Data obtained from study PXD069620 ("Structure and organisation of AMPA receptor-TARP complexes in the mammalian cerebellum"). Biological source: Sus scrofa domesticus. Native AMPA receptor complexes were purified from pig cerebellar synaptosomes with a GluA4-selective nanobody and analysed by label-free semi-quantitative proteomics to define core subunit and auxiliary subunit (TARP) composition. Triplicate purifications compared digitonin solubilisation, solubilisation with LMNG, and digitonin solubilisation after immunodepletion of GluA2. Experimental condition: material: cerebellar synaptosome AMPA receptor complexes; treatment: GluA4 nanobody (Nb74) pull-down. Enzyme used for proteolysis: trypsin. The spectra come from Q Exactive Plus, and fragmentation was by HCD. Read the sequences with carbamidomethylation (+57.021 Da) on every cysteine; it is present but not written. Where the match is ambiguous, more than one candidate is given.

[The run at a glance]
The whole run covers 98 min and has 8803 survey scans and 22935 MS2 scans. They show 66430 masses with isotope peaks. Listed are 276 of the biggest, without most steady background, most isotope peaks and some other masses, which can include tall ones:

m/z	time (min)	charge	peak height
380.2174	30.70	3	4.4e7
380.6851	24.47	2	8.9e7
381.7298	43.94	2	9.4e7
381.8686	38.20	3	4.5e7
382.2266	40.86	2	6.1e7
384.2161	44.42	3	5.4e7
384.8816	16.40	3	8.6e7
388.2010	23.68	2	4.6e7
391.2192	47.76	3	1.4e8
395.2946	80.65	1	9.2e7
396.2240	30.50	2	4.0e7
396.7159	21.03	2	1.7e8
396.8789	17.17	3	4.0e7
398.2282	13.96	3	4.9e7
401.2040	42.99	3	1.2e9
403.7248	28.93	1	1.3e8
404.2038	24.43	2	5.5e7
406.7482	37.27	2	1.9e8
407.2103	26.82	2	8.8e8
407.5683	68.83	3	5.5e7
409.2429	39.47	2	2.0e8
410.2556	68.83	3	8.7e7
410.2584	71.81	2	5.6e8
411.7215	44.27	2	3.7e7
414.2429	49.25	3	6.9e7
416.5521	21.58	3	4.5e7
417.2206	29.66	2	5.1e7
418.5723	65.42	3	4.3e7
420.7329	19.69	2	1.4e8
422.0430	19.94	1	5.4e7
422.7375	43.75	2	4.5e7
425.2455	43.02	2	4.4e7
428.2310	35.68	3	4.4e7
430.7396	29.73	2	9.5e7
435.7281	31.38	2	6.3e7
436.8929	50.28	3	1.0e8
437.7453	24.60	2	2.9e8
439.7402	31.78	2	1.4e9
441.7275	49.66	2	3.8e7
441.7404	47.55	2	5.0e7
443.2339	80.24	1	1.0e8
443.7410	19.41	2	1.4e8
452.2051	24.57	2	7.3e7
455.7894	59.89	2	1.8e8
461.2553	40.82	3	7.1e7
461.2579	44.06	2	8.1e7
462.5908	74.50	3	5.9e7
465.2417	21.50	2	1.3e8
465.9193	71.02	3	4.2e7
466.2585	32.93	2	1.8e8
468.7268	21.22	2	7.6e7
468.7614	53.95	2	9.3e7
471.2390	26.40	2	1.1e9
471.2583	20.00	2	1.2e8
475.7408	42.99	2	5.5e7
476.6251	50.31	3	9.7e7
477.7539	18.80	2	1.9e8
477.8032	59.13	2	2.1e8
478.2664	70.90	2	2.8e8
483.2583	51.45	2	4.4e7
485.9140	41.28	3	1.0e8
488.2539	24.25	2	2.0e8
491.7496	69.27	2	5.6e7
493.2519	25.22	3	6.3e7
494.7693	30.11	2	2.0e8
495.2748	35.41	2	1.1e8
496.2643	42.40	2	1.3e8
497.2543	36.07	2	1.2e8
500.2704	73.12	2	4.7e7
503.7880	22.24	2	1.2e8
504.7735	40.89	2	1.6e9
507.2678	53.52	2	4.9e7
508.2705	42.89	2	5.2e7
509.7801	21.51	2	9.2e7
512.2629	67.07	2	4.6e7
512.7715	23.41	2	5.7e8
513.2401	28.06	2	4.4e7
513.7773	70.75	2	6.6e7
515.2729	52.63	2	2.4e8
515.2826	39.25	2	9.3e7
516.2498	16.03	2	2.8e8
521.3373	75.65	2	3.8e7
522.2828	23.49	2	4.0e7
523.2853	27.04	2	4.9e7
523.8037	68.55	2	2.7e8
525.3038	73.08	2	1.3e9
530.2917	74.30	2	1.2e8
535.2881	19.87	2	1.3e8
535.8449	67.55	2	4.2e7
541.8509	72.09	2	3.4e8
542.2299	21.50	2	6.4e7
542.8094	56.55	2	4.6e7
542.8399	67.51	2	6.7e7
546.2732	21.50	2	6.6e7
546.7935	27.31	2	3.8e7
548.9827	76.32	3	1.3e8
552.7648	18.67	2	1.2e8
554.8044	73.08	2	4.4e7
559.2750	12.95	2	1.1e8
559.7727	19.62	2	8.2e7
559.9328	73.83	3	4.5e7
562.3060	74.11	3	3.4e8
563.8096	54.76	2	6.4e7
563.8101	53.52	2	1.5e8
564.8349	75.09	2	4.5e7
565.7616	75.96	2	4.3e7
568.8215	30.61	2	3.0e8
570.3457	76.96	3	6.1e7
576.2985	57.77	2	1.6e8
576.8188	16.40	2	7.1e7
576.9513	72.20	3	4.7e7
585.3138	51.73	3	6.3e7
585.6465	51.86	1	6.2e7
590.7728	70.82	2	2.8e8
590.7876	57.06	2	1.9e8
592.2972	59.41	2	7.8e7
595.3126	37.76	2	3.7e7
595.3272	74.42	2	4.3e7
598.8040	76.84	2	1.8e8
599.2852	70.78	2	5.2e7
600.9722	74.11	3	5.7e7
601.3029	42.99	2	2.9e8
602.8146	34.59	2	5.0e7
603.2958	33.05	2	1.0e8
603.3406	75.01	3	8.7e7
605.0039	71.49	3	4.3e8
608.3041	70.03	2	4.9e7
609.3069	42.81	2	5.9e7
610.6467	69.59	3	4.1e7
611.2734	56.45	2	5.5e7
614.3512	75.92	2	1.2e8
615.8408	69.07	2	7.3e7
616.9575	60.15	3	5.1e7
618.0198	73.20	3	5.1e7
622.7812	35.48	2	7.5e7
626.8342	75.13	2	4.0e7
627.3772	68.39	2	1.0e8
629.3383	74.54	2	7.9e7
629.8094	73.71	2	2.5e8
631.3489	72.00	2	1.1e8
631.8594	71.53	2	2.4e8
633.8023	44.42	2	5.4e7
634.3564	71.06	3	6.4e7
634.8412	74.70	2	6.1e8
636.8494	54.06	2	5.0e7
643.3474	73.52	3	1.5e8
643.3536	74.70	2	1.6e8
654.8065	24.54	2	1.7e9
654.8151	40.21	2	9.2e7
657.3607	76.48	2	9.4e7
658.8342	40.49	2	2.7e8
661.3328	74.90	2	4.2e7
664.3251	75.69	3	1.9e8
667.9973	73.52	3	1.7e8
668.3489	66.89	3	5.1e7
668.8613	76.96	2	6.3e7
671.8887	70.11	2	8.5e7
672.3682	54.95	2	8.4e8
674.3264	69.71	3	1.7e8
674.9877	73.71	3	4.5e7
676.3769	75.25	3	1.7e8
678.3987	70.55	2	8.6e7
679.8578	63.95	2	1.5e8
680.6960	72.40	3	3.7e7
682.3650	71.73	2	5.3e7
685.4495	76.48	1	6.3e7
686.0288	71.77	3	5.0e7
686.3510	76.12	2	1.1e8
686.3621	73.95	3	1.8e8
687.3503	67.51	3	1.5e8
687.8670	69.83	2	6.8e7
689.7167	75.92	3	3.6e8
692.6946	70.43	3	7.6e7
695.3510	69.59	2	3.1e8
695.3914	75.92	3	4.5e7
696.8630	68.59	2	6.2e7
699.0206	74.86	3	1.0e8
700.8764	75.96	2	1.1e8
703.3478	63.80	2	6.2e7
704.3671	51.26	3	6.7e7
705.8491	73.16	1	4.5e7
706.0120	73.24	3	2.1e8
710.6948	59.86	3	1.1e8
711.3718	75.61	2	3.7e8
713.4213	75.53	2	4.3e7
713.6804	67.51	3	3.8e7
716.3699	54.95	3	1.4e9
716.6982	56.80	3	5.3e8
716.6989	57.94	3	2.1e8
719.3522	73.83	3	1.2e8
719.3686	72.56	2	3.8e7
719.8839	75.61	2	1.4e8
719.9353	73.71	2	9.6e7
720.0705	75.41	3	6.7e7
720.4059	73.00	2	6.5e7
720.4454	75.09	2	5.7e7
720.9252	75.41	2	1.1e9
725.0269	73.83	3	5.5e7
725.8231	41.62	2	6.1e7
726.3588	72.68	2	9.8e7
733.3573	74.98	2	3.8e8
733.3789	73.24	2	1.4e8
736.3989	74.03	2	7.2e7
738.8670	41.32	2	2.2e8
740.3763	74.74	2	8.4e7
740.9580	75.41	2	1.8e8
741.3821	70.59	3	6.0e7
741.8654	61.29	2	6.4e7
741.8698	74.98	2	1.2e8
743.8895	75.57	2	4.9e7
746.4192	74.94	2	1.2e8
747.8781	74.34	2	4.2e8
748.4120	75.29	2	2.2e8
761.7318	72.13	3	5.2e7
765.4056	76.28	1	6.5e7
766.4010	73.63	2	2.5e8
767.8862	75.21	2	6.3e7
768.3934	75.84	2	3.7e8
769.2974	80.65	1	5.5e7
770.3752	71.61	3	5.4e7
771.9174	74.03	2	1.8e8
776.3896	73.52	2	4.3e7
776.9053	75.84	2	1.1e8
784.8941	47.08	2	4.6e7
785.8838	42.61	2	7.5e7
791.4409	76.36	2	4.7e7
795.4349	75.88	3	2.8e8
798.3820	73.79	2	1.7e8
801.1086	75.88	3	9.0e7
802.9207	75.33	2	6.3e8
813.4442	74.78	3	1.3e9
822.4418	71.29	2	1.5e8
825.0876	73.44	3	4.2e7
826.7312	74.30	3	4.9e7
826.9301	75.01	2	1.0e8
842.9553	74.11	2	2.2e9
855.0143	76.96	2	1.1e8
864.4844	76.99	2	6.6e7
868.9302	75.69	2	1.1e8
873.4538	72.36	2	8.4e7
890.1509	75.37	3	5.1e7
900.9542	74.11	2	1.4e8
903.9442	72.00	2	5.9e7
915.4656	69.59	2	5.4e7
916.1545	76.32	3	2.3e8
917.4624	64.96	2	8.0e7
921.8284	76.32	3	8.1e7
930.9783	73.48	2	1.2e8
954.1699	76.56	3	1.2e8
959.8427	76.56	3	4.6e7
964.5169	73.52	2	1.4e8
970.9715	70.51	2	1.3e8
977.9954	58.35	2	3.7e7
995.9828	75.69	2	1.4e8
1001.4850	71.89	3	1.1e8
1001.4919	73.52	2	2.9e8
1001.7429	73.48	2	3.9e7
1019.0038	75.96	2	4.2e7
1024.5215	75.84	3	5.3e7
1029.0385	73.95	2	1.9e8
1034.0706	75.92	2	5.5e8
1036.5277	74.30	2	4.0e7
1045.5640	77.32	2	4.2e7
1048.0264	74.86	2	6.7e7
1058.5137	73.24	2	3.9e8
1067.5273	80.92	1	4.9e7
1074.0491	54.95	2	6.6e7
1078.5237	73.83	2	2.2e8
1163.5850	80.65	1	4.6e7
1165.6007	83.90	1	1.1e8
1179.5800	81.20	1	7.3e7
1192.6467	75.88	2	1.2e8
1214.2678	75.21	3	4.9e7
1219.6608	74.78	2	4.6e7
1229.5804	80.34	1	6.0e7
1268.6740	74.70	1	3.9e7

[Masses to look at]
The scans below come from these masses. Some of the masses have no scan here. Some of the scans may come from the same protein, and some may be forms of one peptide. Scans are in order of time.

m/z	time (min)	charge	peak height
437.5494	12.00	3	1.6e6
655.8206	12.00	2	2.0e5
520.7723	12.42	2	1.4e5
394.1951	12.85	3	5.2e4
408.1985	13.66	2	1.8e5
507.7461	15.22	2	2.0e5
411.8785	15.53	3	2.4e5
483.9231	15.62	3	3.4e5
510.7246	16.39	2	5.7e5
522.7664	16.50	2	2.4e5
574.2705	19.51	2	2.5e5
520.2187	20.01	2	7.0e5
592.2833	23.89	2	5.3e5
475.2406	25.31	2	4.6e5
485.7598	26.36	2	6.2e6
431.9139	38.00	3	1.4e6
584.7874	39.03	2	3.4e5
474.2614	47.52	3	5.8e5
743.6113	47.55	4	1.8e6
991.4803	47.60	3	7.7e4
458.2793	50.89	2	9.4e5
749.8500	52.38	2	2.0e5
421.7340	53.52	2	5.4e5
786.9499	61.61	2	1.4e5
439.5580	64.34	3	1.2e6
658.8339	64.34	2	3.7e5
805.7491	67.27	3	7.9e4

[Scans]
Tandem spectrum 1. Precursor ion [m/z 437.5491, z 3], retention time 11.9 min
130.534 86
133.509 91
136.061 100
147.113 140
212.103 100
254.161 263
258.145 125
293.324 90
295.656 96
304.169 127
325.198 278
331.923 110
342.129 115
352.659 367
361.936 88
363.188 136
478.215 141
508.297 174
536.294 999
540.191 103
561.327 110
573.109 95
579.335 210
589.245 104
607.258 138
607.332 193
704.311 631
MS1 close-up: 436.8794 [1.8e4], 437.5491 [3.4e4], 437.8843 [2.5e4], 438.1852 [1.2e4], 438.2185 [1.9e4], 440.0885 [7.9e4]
Annotation: [(147.113, "y1+ +K"), (363.188, "y3+ +SE"), (478.215, "y4+ +D"), (607.258, "y5+ +E"), (704.311, "y6+ +P"), (352.659, "y6++"), (254.161, "b2+ +RP"), (325.198, "b3+ +A"), (536.294, "b5+ +PN"), (607.332, "b6+ +A"), (304.169, "b6++"), (258.145, "y2-H2O+"), (589.245, "y5-H2O+"), (295.656, "b6-NH3++"), (508.297, "a5+"), (579.335, "a6+"), (212.103, "internal PN"), (342.129, "internal PED")]
Leading candidate: RPAPNAPEDSEK, probability 99%
From: Phosphate transporter (A0A4X1U8Y3)

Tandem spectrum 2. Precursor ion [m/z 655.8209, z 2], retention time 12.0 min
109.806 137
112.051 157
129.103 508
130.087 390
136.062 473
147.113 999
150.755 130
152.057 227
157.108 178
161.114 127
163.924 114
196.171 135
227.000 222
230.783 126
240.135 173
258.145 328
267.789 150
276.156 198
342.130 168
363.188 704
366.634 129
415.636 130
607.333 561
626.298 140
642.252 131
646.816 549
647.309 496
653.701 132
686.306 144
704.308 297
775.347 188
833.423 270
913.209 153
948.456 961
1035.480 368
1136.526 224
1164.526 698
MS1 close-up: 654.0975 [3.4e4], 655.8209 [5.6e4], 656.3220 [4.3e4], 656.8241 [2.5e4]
Same neutral mass as scan 1, in a different charge state and at about the same time. Shared peaks include scan 1's b6+, y1+, y3+ and y6+.
Annotation: [(147.113, "y1+ +K"), (276.156, "y2+ +E"), (363.188, "y3+ +S"), (704.308, "y6+ +PED"), (775.347, "y7+ +A"), (607.333, "b6+"), (833.423, "b8+ +PE"), (948.456, "b9+ +D"), (1035.480, "b10+ +S"), (1164.526, "b11+ +E"), (129.103, "y1-H2O+"), (130.087, "y1-NH3+"), (258.145, "y2-H2O+"), (686.306, "y6-H2O+"), (1136.526, "y11-H2O+"), (646.816, "parent-H2O++"), (647.309, "parent-NH3++"), (342.130, "internal PED")]
Leading candidate: RPAPNAPEDSEK, probability 99%
From: Phosphate transporter (A0A4X1U8Y3)

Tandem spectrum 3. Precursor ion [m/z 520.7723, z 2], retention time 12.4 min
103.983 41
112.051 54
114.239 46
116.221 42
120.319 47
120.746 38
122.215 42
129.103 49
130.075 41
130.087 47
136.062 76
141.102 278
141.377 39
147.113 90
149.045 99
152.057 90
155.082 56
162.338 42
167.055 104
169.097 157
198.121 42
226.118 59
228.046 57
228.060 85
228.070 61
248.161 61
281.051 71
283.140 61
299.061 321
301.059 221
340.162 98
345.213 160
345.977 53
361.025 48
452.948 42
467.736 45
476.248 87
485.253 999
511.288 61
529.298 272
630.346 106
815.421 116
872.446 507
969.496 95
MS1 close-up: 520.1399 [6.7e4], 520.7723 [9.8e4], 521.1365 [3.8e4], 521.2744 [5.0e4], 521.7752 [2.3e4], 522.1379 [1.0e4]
Annotation: [(147.113, "y1+ +K"), (248.161, "y2+ +T"), (345.213, "y3+ +P"), (529.298, "y5+ +PS"), (630.346, "y6+ +T"), (815.421, "y8+ +GQ"), (872.446, "y9+ +G"), (969.496, "y10+ +P"), (485.253, "y10++"), (169.097, "b2+ +AP"), (226.118, "b3+ +G"), (283.140, "b4+ +G"), (129.103, "y1-H2O+"), (130.087, "y1-NH3+"), (511.288, "y5-H2O+"), (476.248, "y10-H2O++"), (141.102, "a2+"), (198.121, "a3+"), (155.082, "internal PG"), (340.162, "internal PGGQ")]
Leading candidate: APGGQTPSPTK, probability 99%
From: Adenylyl cyclase-associated protein (CAP2, A0A4X1VN46)

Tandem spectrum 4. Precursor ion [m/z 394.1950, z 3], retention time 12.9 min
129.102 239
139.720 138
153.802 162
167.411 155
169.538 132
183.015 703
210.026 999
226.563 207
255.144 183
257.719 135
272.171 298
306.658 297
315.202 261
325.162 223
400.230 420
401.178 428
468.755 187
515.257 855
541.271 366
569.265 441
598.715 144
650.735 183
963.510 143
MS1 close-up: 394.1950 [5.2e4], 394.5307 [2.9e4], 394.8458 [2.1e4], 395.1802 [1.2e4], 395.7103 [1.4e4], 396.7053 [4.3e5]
Annotation: [(272.171, "y2+ +PR"), (400.230, "y4+ +GA"), (515.257, "y5+ +D"), (306.658, "y6++ +P"), (468.755, "y9++ +RPA"), (401.178, "b3+ +DER"), (569.265, "b5+ +PA"), (255.144, "y2-NH3+"), (541.271, "a5+")]
Leading candidate: DERPAPDGAPR, probability 99%
From: Phosphate transporter (A0A4X1U8Y3)

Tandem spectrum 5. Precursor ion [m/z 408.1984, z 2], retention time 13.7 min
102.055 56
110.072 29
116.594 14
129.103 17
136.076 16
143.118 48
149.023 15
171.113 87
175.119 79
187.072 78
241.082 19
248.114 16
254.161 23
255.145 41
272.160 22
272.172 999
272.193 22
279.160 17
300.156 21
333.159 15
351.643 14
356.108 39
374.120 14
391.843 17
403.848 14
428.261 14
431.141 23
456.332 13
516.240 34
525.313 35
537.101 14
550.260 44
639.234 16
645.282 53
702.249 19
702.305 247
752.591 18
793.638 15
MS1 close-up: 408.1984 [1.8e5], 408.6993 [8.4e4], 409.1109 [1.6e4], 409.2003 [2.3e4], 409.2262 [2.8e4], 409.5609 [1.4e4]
Annotation: [(175.119, "y1+ +R"), (272.172, "y2+ +P"), (516.240, "y4+ +ED"), (645.282, "y5+ +E"), (702.305, "y6+ +G"), (171.113, "b2+ +LG"), (300.156, "b3+ +E"), (254.161, "y2-H2O+"), (255.145, "y2-NH3+"), (143.118, "a2+"), (272.160, "a3+"), (187.072, "internal GE"), (356.108, "internal EED-H2O"), (374.120, "internal EED"), (431.141, "internal GEED"), (102.055, "immonium E")]
Leading candidate: LGEEDPR, probability 99%
From: alpha-mannosidase (MAN2C1, A0A8D1EYP5)

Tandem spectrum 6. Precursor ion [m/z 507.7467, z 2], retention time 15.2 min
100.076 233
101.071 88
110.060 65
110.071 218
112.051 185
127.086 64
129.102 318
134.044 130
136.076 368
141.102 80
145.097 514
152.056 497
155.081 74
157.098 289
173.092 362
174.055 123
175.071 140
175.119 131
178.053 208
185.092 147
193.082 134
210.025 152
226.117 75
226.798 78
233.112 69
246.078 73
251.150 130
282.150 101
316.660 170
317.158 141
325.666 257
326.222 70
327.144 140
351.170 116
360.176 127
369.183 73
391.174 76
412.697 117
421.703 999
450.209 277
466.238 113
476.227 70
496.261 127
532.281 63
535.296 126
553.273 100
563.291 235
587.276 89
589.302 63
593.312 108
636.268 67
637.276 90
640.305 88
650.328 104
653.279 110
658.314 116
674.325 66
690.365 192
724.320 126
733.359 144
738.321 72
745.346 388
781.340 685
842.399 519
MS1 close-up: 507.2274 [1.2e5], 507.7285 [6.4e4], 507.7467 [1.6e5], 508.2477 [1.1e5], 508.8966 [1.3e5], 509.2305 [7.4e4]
Annotation: none
Leading candidate: unknown

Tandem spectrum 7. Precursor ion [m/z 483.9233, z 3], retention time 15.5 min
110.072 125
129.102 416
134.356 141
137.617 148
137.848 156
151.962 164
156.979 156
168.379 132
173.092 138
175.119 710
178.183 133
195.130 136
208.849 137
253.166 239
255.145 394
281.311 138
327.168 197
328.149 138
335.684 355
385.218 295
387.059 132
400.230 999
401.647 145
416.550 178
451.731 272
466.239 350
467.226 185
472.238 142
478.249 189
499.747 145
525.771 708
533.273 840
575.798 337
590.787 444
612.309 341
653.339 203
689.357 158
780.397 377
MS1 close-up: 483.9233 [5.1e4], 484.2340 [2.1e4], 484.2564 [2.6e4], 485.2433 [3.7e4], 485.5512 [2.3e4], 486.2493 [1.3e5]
Annotation: [(175.119, "y1+ +R"), (400.230, "y4+ +GAP"), (612.309, "y6+ +PD"), (780.397, "y8+ +PA"), (533.273, "y10++ +ER"), (590.787, "y11++ +D"), (385.218, "b3+ +IRD"), (335.684, "b5++ +ER"), (525.771, "b9++"), (255.145, "y2-NH3+"), (253.166, "b2-NH3+"), (653.339, "b5-NH3+"), (327.168, "b5-NH3++"), (478.249, "parent-NH3+++")]
Leading candidate: IRDERPAPDGAPR, probability 99%
From: Phosphate transporter (A0A4X1U8Y3)

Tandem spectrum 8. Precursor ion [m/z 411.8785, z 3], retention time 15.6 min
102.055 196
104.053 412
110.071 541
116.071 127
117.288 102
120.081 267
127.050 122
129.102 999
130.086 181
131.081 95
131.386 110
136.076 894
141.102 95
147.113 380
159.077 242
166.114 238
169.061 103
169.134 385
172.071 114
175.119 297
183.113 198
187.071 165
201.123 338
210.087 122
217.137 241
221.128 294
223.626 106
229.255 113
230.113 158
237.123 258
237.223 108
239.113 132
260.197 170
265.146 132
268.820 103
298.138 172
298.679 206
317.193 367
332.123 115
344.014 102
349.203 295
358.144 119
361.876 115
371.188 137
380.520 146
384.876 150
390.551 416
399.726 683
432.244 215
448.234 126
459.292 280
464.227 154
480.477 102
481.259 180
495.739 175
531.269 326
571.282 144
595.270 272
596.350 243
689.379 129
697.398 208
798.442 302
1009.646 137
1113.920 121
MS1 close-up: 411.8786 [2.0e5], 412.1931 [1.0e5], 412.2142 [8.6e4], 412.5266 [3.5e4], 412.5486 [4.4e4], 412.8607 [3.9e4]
Annotation: [(147.113, "y1+ +K"), (260.197, "y2+ +I"), (459.292, "y4+ +AQ"), (596.350, "y5+ +H"), (298.679, "y5++"), (697.398, "y6+ +T"), (349.203, "y6++"), (798.442, "y7+ +T"), (399.726, "y7++"), (481.259, "y8++ +Y"), (172.071, "b2+ +NG"), (129.102, "y1-H2O+"), (130.086, "y1-NH3+"), (110.071, "immonium H"), (136.076, "immonium Y")]
Leading candidate: NGTYTTHAQIK, probability 99%
From: alpha-mannosidase (MAN2C1, A0A8D1EYP5)

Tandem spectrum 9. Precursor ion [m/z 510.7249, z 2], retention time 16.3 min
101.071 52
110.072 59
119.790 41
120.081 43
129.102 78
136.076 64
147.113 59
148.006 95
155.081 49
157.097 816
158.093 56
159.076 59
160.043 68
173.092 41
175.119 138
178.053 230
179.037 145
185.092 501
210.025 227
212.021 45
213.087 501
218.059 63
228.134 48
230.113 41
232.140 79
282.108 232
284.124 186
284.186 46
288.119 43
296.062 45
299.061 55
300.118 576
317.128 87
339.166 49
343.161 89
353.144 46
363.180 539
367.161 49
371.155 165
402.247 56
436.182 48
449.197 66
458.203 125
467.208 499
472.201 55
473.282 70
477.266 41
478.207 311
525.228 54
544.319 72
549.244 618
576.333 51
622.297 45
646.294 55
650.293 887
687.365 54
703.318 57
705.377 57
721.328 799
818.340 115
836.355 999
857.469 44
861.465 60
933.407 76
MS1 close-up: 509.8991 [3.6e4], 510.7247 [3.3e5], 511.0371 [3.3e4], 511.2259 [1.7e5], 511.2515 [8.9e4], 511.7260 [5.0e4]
Annotation: [(175.119, "y1+ +R"), (232.140, "y2+ +G"), (363.180, "y3+ +M"), (478.207, "y4+ +D"), (549.244, "y5+ +A"), (650.293, "y6+ +T"), (721.328, "y7+ +A"), (836.355, "y8+ +D"), (933.407, "y9+ +P"), (467.208, "y9++"), (185.092, "b2+ +SP"), (300.118, "b3+ +D"), (371.155, "b4+ +A"), (472.201, "b5+ +T"), (158.093, "y1-NH3+"), (703.318, "y7-H2O+"), (818.340, "y8-H2O+"), (458.203, "y9-H2O++"), (282.108, "b3-H2O+"), (353.144, "b4-H2O+"), (525.228, "b6-H2O+"), (157.097, "a2+"), (343.161, "a4+"), (155.081, "internal AT-H2O"), (173.092, "internal AT"), (213.087, "internal PD"), (284.124, "internal PDA"), (288.119, "internal DAT")]
Leading candidate: SPDATADMGR, probability 99%
From: alpha-mannosidase (MAN2C1, A0A8D1EYP5)

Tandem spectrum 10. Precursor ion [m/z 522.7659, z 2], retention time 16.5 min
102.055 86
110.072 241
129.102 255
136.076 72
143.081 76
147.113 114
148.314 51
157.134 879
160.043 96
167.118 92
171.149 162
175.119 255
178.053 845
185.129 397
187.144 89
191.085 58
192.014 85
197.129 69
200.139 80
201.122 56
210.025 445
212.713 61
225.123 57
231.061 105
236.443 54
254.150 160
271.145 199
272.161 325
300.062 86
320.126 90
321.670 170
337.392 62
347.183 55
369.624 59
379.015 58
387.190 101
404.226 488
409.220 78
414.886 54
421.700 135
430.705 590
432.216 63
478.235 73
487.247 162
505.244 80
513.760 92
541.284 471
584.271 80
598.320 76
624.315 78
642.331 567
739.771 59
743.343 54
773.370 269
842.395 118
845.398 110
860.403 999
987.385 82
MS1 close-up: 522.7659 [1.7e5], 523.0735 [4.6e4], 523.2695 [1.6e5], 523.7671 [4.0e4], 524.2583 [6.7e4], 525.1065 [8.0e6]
Annotation: [(175.119, "y1+ +R"), (404.226, "y4+ +GAT"), (541.284, "y5+ +H"), (271.145, "y5++"), (642.331, "y6+ +T"), (321.670, "y6++"), (773.370, "y7+ +M"), (387.190, "y7++"), (860.403, "y8+ +S"), (430.705, "y8++"), (487.247, "y9++ +L"), (185.129, "b2+ +AL"), (272.161, "b3+ +S"), (624.315, "y6-H2O+"), (842.395, "y8-H2O+"), (421.700, "y8-H2O++"), (167.118, "b2-H2O+"), (254.150, "b3-H2O+"), (157.134, "a2+"), (513.760, "parent-H2O++"), (201.122, "internal LS"), (320.126, "internal SMT"), (110.072, "immonium H")]
Leading candidate: ALSMTHGATR, probability 99%
From: Phosphate transporter (A0A4X1U8Y3)

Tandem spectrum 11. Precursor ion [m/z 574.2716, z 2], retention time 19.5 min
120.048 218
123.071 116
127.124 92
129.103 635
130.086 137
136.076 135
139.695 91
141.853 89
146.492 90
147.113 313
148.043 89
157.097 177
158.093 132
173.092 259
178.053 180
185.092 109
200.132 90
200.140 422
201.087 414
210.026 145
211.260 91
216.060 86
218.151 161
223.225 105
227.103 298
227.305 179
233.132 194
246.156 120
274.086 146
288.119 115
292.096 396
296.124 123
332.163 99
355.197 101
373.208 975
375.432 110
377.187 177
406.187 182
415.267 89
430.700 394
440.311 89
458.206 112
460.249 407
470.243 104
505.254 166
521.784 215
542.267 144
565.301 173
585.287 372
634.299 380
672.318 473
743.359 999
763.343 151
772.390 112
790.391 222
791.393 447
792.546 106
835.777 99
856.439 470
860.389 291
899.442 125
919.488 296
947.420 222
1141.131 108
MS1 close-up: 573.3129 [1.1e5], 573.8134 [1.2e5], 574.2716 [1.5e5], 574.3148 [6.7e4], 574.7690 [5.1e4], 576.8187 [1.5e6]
Annotation: [(147.113, "y1+ +K"), (373.208, "y3+ +PE"), (585.287, "y5+ +PD"), (672.318, "y6+ +S"), (743.359, "y7+ +A"), (856.439, "y8+ +I"), (292.096, "b3+ +GSM[Oxidation]"), (129.103, "y1-H2O+"), (130.086, "y1-NH3+"), (355.197, "y3-H2O+"), (274.086, "b3-H2O+"), (458.206, "b5-H2O+"), (542.267, "parent-CH4SO++"), (332.163, "internal M[Oxidation]IA")]
Leading candidate: GSM[Oxidation]IASPDPEK, probability 90%
From: alpha-mannosidase (MAN2C1, A0A8D1EYP5)

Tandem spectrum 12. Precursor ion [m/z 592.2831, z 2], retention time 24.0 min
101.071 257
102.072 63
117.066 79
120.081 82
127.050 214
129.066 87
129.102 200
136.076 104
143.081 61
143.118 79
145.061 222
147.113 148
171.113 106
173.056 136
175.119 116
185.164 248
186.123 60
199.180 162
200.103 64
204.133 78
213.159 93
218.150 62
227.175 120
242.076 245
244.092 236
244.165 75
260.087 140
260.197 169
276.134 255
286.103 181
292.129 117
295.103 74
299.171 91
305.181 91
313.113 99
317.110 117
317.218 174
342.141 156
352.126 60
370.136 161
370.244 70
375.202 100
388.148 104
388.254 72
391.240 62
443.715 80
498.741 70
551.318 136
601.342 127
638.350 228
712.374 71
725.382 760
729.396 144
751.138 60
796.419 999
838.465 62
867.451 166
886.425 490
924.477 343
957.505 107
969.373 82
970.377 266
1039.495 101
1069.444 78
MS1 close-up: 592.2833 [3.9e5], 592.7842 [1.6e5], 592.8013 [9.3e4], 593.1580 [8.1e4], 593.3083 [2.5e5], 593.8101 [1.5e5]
Annotation: [(147.113, "y1+ +K"), (260.197, "y2+ +L"), (388.254, "y3+ +Q"), (551.318, "y4+ +Y"), (638.350, "y5+ +S"), (725.382, "y6+ +S"), (796.419, "y7+ +A"), (867.451, "y8+ +A"), (924.477, "y9+ +G"), (1039.495, "y10+ +D"), (145.061, "b2+ +GS"), (260.087, "b3+ +D"), (317.110, "b4+ +G"), (388.148, "b5+ +A"), (129.102, "y1-H2O+"), (370.244, "y3-H2O+"), (127.050, "b2-H2O+"), (242.076, "b3-H2O+"), (370.136, "b5-H2O+"), (117.066, "a2+"), (129.066, "internal GA"), (143.081, "internal AA"), (173.056, "internal DG"), (200.103, "internal GAA"), (244.092, "internal DGA"), (292.129, "internal YQ"), (101.071, "immonium Q"), (136.076, "immonium Y")]
Leading candidate: GSDGAASSYQLK, probability 99%
From: Dynactin subunit 1 (DCTN1, A0A287B8J2)

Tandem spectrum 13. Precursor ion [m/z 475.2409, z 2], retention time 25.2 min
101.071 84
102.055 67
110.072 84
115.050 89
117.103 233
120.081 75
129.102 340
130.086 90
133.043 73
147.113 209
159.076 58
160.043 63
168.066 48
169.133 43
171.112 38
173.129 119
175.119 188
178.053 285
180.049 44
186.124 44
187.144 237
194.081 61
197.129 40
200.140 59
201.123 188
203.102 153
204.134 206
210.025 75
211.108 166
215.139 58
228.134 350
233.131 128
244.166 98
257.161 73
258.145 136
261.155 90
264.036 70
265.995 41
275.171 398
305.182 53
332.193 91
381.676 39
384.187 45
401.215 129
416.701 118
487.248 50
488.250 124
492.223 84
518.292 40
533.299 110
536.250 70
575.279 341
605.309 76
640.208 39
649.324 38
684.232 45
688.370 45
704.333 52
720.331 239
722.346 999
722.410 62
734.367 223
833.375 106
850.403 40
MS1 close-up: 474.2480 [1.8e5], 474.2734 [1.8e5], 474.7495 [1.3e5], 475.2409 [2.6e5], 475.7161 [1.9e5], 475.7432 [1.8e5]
Annotation: [(175.119, "y1+ +R"), (401.215, "y3+ +PE"), (488.250, "y4+ +S"), (575.279, "y5+ +S"), (722.346, "y6+ +F"), (850.403, "y7+ +Q"), (228.134, "b2+ +VQ"), (384.187, "y3-NH3+"), (704.333, "y6-H2O+"), (833.375, "y7-NH3+"), (416.701, "y7-H2O++"), (211.108, "b2-NH3+"), (200.140, "a2+"), (101.071, "immonium Q"), (102.055, "immonium E"), (120.081, "immonium F")]
Leading candidate: VQFSSPER, probability 99%
From: alpha-mannosidase (MAN2C1, A0A8D1EYP5)

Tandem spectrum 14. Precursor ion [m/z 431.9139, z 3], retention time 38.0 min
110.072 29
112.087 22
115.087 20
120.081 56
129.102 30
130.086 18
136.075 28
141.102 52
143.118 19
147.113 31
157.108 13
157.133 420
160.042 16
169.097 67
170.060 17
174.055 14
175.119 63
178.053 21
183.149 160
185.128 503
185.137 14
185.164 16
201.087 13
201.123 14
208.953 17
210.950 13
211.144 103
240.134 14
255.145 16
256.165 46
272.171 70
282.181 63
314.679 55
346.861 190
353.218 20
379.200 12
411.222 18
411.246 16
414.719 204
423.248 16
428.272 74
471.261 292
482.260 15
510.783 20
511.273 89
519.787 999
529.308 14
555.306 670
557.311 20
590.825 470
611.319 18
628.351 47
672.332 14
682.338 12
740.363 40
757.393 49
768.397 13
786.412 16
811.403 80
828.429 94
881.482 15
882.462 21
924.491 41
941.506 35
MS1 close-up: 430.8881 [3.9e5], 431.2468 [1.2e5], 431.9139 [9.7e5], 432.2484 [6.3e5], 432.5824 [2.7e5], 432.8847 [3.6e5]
Annotation: [(175.119, "y1+ +R"), (272.171, "y2+ +P"), (428.272, "y3+ +R"), (557.311, "y4+ +E"), (628.351, "y5+ +A"), (314.679, "y5++"), (757.393, "y6+ +E"), (379.200, "y6++"), (828.429, "y7+ +A"), (414.719, "y7++"), (941.506, "y8+ +L"), (471.261, "y8++"), (519.787, "y9++ +P"), (346.861, "y9+++"), (555.306, "y10++ +A"), (590.825, "y11++ +A"), (185.128, "b2+ +LA"), (256.165, "b3+ +A"), (353.218, "b4+ +P"), (157.108, "y1-H2O+"), (255.145, "y2-NH3+"), (411.246, "y3-NH3+"), (611.319, "y5-NH3+"), (740.363, "y6-NH3+"), (811.403, "y7-NH3+"), (924.491, "y8-NH3+"), (510.783, "y9-H2O++"), (511.273, "y9-NH3++"), (157.133, "a2+"), (141.102, "internal AP-CO"), (169.097, "internal AP"), (183.149, "internal PL-CO"), (201.087, "internal AE"), (211.144, "internal PL"), (240.134, "internal AAP"), (282.181, "internal APL"), (411.222, "internal PLAE"), (482.260, "internal PLAEA"), (112.087, "immonium R-NH3")]
Leading candidate: LAAPLAEAERPR, probability 99%
From: Phosphate transporter (A0A4X1U8Y3)

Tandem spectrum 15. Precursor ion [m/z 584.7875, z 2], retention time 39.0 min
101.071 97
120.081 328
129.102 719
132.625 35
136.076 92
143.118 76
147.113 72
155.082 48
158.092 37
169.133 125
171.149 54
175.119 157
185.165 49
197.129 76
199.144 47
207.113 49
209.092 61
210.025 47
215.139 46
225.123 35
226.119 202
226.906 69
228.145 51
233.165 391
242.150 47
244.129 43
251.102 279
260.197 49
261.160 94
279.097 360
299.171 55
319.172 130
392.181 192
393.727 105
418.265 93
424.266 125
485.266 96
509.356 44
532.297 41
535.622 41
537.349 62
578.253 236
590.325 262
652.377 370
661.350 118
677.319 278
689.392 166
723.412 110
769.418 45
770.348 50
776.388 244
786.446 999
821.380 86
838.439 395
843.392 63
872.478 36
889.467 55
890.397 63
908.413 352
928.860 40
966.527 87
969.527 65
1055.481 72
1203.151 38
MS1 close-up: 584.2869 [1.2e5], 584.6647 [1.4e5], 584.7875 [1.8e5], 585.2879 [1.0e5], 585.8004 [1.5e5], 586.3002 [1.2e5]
Annotation: [(147.113, "y1+ +K"), (260.197, "y2+ +L"), (418.265, "y4+ +GT"), (661.350, "y7+ +GAD"), (821.380, "y8+ +C"), (908.413, "y9+ +S"), (1055.481, "y10+ +F"), (261.160, "b2+ +IF"), (129.102, "y1-H2O+"), (890.397, "y9-H2O+"), (233.165, "a2+"), (120.081, "immonium F")]
Leading candidate: IFSCGADGTLK, probability 99%
From: Dmx like 2 (DMXL2, A0A4X1T107)

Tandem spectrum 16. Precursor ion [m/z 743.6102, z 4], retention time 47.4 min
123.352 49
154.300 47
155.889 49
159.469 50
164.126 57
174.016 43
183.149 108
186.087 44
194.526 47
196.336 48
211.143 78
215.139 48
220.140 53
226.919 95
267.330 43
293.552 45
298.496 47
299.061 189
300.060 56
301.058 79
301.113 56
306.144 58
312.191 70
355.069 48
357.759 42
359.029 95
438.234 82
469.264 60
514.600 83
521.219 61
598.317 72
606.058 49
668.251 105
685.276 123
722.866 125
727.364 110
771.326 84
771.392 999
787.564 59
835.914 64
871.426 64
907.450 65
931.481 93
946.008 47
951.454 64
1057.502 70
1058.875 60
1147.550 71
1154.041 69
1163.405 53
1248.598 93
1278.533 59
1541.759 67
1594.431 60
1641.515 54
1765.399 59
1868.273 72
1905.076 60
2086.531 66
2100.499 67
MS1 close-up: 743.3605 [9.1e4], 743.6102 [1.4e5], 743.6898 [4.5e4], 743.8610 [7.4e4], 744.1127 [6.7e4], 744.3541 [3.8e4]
Annotation: [(931.481, "y9+"), (1147.550, "y11+ +SE"), (1248.598, "y12+ +T"), (722.866, "y14++ +PV"), (1541.759, "y15+ +P"), (771.392, "y15++"), (514.600, "y15+++"), (835.914, "y16++ +E"), (871.426, "y17++ +A"), (186.087, "b2+ +AN"), (301.113, "b3+ +D"), (685.276, "b7-H2O+"), (312.191, "internal PLT")]
Leading candidate: ANDDSTVPLTGSAAEPPVTSEGTAVGHHPR via the M+1 peak, probability 90%
From: Phosphate transporter (A0A4X1U8Y3)

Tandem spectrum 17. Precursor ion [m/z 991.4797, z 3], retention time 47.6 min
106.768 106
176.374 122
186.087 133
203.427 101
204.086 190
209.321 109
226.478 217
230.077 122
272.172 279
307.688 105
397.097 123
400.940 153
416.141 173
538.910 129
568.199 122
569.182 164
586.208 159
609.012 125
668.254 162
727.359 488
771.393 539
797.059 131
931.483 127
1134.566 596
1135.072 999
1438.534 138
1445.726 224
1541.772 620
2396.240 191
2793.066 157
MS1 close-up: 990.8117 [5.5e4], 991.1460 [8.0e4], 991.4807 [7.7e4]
Annotation: [(272.172, "y2+ +PR"), (931.483, "y9+"), (1541.772, "y15+"), (771.393, "y15++"), (1134.566, "y23++"), (186.087, "b2+ +AN"), (416.141, "b4+ +DD"), (586.208, "b6-H2O+"), (1135.072, "y23++ isotope")]
Leading candidate: ANDDSTVPLTGSAAEPPVTSEGTAVGHHPR via the M+2 peak, probability 60%
From: Phosphate transporter (A0A4X1U8Y3), if the peptide is right

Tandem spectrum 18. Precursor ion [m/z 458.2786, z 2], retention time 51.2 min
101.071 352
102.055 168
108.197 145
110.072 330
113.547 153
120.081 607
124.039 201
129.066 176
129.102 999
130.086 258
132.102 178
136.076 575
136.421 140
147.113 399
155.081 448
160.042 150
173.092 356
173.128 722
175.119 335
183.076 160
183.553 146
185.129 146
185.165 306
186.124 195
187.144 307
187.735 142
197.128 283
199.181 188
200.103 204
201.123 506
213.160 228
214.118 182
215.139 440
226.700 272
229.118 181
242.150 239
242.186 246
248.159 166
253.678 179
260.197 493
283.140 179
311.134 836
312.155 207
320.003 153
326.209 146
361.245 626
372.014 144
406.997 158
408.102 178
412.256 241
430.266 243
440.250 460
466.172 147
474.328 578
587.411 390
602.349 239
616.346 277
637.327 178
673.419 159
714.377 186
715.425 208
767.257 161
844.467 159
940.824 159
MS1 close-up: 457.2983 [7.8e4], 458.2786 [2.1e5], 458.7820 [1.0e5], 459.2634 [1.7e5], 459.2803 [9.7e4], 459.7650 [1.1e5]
Annotation: none
Leading candidate: unknown

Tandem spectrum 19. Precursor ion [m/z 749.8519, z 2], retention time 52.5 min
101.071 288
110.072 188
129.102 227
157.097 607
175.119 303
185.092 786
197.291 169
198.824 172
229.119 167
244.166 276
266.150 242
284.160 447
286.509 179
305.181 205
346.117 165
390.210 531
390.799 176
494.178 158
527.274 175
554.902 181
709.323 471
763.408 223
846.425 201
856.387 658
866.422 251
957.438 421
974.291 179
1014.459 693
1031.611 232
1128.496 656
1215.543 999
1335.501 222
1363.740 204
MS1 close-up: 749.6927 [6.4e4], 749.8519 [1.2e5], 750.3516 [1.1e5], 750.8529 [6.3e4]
Annotation: [(175.119, "y1+ +R"), (390.210, "y4+ +GSA"), (709.323, "y7+ +GFD"), (856.387, "y8+ +F"), (957.438, "y9+ +T"), (1014.459, "y10+ +G"), (1128.496, "y11+ +N"), (1215.543, "y12+ +S"), (185.092, "b2+ +SP"), (284.160, "b3+ +V"), (266.150, "b3-H2O+"), (157.097, "a2+")]
Leading candidate: SPVSNGTFGFDGSAR, probability 99%
From: Phosphate transporter (A0A4X1U8Y3)

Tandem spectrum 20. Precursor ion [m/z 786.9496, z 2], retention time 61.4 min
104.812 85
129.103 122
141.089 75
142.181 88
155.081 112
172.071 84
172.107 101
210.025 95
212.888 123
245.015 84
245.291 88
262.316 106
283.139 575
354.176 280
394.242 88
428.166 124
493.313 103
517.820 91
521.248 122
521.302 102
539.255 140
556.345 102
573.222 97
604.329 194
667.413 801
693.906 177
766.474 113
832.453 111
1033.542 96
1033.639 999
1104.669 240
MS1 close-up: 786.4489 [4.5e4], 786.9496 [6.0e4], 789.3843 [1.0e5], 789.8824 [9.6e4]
Annotation: [(667.413, "y7+"), (766.474, "y8+ +V"), (1033.639, "y11+ +PGI"), (1104.669, "y12+ +A"), (693.906, "y15++ +PGQ"), (283.139, "b4+"), (539.255, "b7+ +GQA"), (129.103, "y1-H2O+"), (521.248, "b7-H2O+"), (155.081, "internal PG"), (354.176, "internal APGQ")]
Leading candidate: GGAPGQAPGIVPGPGLVK via the M+1 peak, probability 90%
From: Dynactin subunit 1 (DCTN1, A0A287B8J2)

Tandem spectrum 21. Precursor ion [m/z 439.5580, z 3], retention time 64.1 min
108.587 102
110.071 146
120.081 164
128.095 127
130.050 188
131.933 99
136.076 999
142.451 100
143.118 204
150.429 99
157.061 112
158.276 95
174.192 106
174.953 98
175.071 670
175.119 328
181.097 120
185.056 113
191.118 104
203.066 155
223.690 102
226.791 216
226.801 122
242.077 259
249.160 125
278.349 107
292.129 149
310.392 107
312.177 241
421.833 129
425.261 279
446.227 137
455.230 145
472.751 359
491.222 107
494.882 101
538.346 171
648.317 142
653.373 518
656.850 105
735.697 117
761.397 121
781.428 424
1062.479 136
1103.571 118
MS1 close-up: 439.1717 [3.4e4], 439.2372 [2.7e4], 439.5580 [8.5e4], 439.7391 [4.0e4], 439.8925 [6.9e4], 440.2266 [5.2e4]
Annotation: [(175.119, "y1+ +R"), (312.177, "y2+ +H"), (425.261, "y3+ +L"), (538.346, "y4+ +L"), (653.373, "y5+ +D"), (781.428, "y6+ +Q"), (472.751, "y7++ +Y"), (203.066, "b2+ +DS"), (185.056, "b2-H2O+"), (242.077, "b3-H2O+"), (175.071, "a2+"), (292.129, "internal YQ"), (110.071, "immonium H"), (136.076, "immonium Y")]
Leading candidate: DSGLYQDLLHR, probability 99%
From: Phosphate transporter (A0A4X1U8Y3)

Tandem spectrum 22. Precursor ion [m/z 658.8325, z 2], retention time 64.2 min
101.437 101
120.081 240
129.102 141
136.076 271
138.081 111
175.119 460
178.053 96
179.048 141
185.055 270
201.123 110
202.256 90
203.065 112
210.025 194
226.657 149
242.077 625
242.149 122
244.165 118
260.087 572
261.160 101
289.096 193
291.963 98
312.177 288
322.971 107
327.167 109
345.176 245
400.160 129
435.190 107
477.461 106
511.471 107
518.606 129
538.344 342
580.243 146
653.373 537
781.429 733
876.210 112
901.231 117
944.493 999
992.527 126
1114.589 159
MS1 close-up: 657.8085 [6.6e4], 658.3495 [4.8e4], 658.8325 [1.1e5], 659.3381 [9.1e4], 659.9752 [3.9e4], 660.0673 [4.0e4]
The same neutral mass as scan 21, at another charge and at about the same time. Recurring here: scan 21's b2+, y1+, y2+, y4+, y5+ and y6+.
Annotation: [(175.119, "y1+ +R"), (312.177, "y2+ +H"), (538.344, "y4+ +LL"), (653.373, "y5+ +D"), (781.429, "y6+ +Q"), (944.493, "y7+ +Y"), (1114.589, "y9+ +GL"), (203.065, "b2+ +DS"), (260.087, "b3+ +G"), (185.055, "b2-H2O+"), (242.077, "b3-H2O+"), (136.076, "immonium Y")]
Leading candidate: DSGLYQDLLHR, probability 99%
From: Phosphate transporter (A0A4X1U8Y3)

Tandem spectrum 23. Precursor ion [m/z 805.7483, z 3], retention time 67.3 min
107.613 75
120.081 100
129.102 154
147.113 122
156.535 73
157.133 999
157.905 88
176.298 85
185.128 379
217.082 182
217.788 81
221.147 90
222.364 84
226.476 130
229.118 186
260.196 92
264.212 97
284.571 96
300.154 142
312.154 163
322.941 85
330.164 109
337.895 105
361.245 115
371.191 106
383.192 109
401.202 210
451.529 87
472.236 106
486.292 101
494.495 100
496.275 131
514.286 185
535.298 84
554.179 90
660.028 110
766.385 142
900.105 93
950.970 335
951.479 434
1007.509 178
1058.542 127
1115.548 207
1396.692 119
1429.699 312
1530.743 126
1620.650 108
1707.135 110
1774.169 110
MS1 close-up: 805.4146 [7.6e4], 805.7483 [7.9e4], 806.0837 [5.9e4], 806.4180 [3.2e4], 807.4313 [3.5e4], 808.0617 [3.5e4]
Annotation: [(147.113, "y1+ +K"), (260.196, "y2+ +I"), (361.245, "y3+ +T"), (1429.699, "y12+"), (1530.743, "y13+ +T"), (950.970, "y16++ +LEQ"), (1007.509, "y17++ +L"), (1115.548, "y19++ +DT"), (185.128, "b2+ +AL"), (300.154, "b3+ +D"), (401.202, "b4+ +T"), (514.286, "b5+ +L"), (129.102, "y1-H2O+"), (472.236, "y8-NH3++"), (383.192, "b4-H2O+"), (496.275, "b5-H2O+"), (157.133, "a2+"), (486.292, "a5+"), (217.082, "internal DT"), (229.118, "internal LD"), (312.154, "internal LDT-H2O"), (330.164, "internal LDT"), (371.191, "internal LEQ"), (951.479, "y16++ isotope")]
Leading candidate: ALDTLLEQTPKEDDEQQVTIK via the M+1 peak, probability 90%
From: Dmx like 2 (DMXL2, A0A4X1T107)

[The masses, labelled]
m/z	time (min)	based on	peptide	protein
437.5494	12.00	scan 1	RPAPNAPEDSEK	Phosphate transporter (A0A4X1U8Y3)
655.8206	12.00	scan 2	RPAPNAPEDSEK	Phosphate transporter (A0A4X1U8Y3)
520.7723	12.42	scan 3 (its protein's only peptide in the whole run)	APGGQTPSPTK	CAP2 (rests on one peptide)
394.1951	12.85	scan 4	DERPAPDGAPR	Phosphate transporter (A0A4X1U8Y3)
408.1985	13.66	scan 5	LGEEDPR	MAN2C1
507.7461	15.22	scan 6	unassigned	-
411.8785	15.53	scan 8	NGTYTTHAQIK	MAN2C1
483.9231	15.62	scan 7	IRDERPAPDGAPR	Phosphate transporter (A0A4X1U8Y3)
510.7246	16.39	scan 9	SPDATADMGR	MAN2C1
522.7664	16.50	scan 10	ALSMTHGATR	Phosphate transporter (A0A4X1U8Y3)
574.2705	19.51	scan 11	GSM[Oxidation]IASPDPEK	MAN2C1
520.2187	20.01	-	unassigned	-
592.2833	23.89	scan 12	GSDGAASSYQLK	DCTN1
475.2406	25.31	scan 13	VQFSSPER	MAN2C1
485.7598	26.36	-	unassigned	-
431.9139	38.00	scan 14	LAAPLAEAERPR	Phosphate transporter (A0A4X1U8Y3)
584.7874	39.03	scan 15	IFSCGADGTLK	DMXL2
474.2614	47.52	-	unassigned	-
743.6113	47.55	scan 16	ANDDSTVPLTGSAAEPPVTSEGTAVGHHPR via the M+1 peak	Phosphate transporter (A0A4X1U8Y3)
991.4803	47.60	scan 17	ANDDSTVPLTGSAAEPPVTSEGTAVGHHPR via the M+2 peak (uncertain)	Phosphate transporter (A0A4X1U8Y3), if the peptide is right
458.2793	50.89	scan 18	unassigned	-
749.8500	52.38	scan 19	SPVSNGTFGFDGSAR	Phosphate transporter (A0A4X1U8Y3)
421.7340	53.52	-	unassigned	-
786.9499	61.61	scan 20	GGAPGQAPGIVPGPGLVK via the M+1 peak	DCTN1
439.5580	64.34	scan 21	DSGLYQDLLHR	Phosphate transporter (A0A4X1U8Y3)
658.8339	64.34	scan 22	DSGLYQDLLHR	Phosphate transporter (A0A4X1U8Y3)
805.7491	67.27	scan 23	ALDTLLEQTPKEDDEQQVTIK via the M+1 peak	DMXL2

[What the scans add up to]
- Scans 1, 2, 4, 7, 10, 14, 16, 19, 21 and 22: 8 peptides of Phosphate transporter (A0A4X1U8Y3). These scans cover residues 304-333, 339-363, 375-398, 423-434 and 475-486 of its 671 residues. Scan 17 may belong here too.
- Scans 5, 8, 9, 11 and 13: 5 peptides of alpha-mannosidase (MAN2C1, A0A8D1EYP5). These scans cover residues 134-140, 159-169, 488-495, 520-530 and 892-901 of its 1069 residues.
- Scans 12 and 20: 2 peptides of Dynactin subunit 1 (DCTN1, A0A287B8J2). These scans cover residues 350-361 and 1071-1088 of its 1281 residues.
- Scans 15 and 23: 2 peptides of Dmx like 2 (DMXL2, A0A4X1T107). These scans cover residues 1809-1829 and 3029-3039 of its 3057 residues.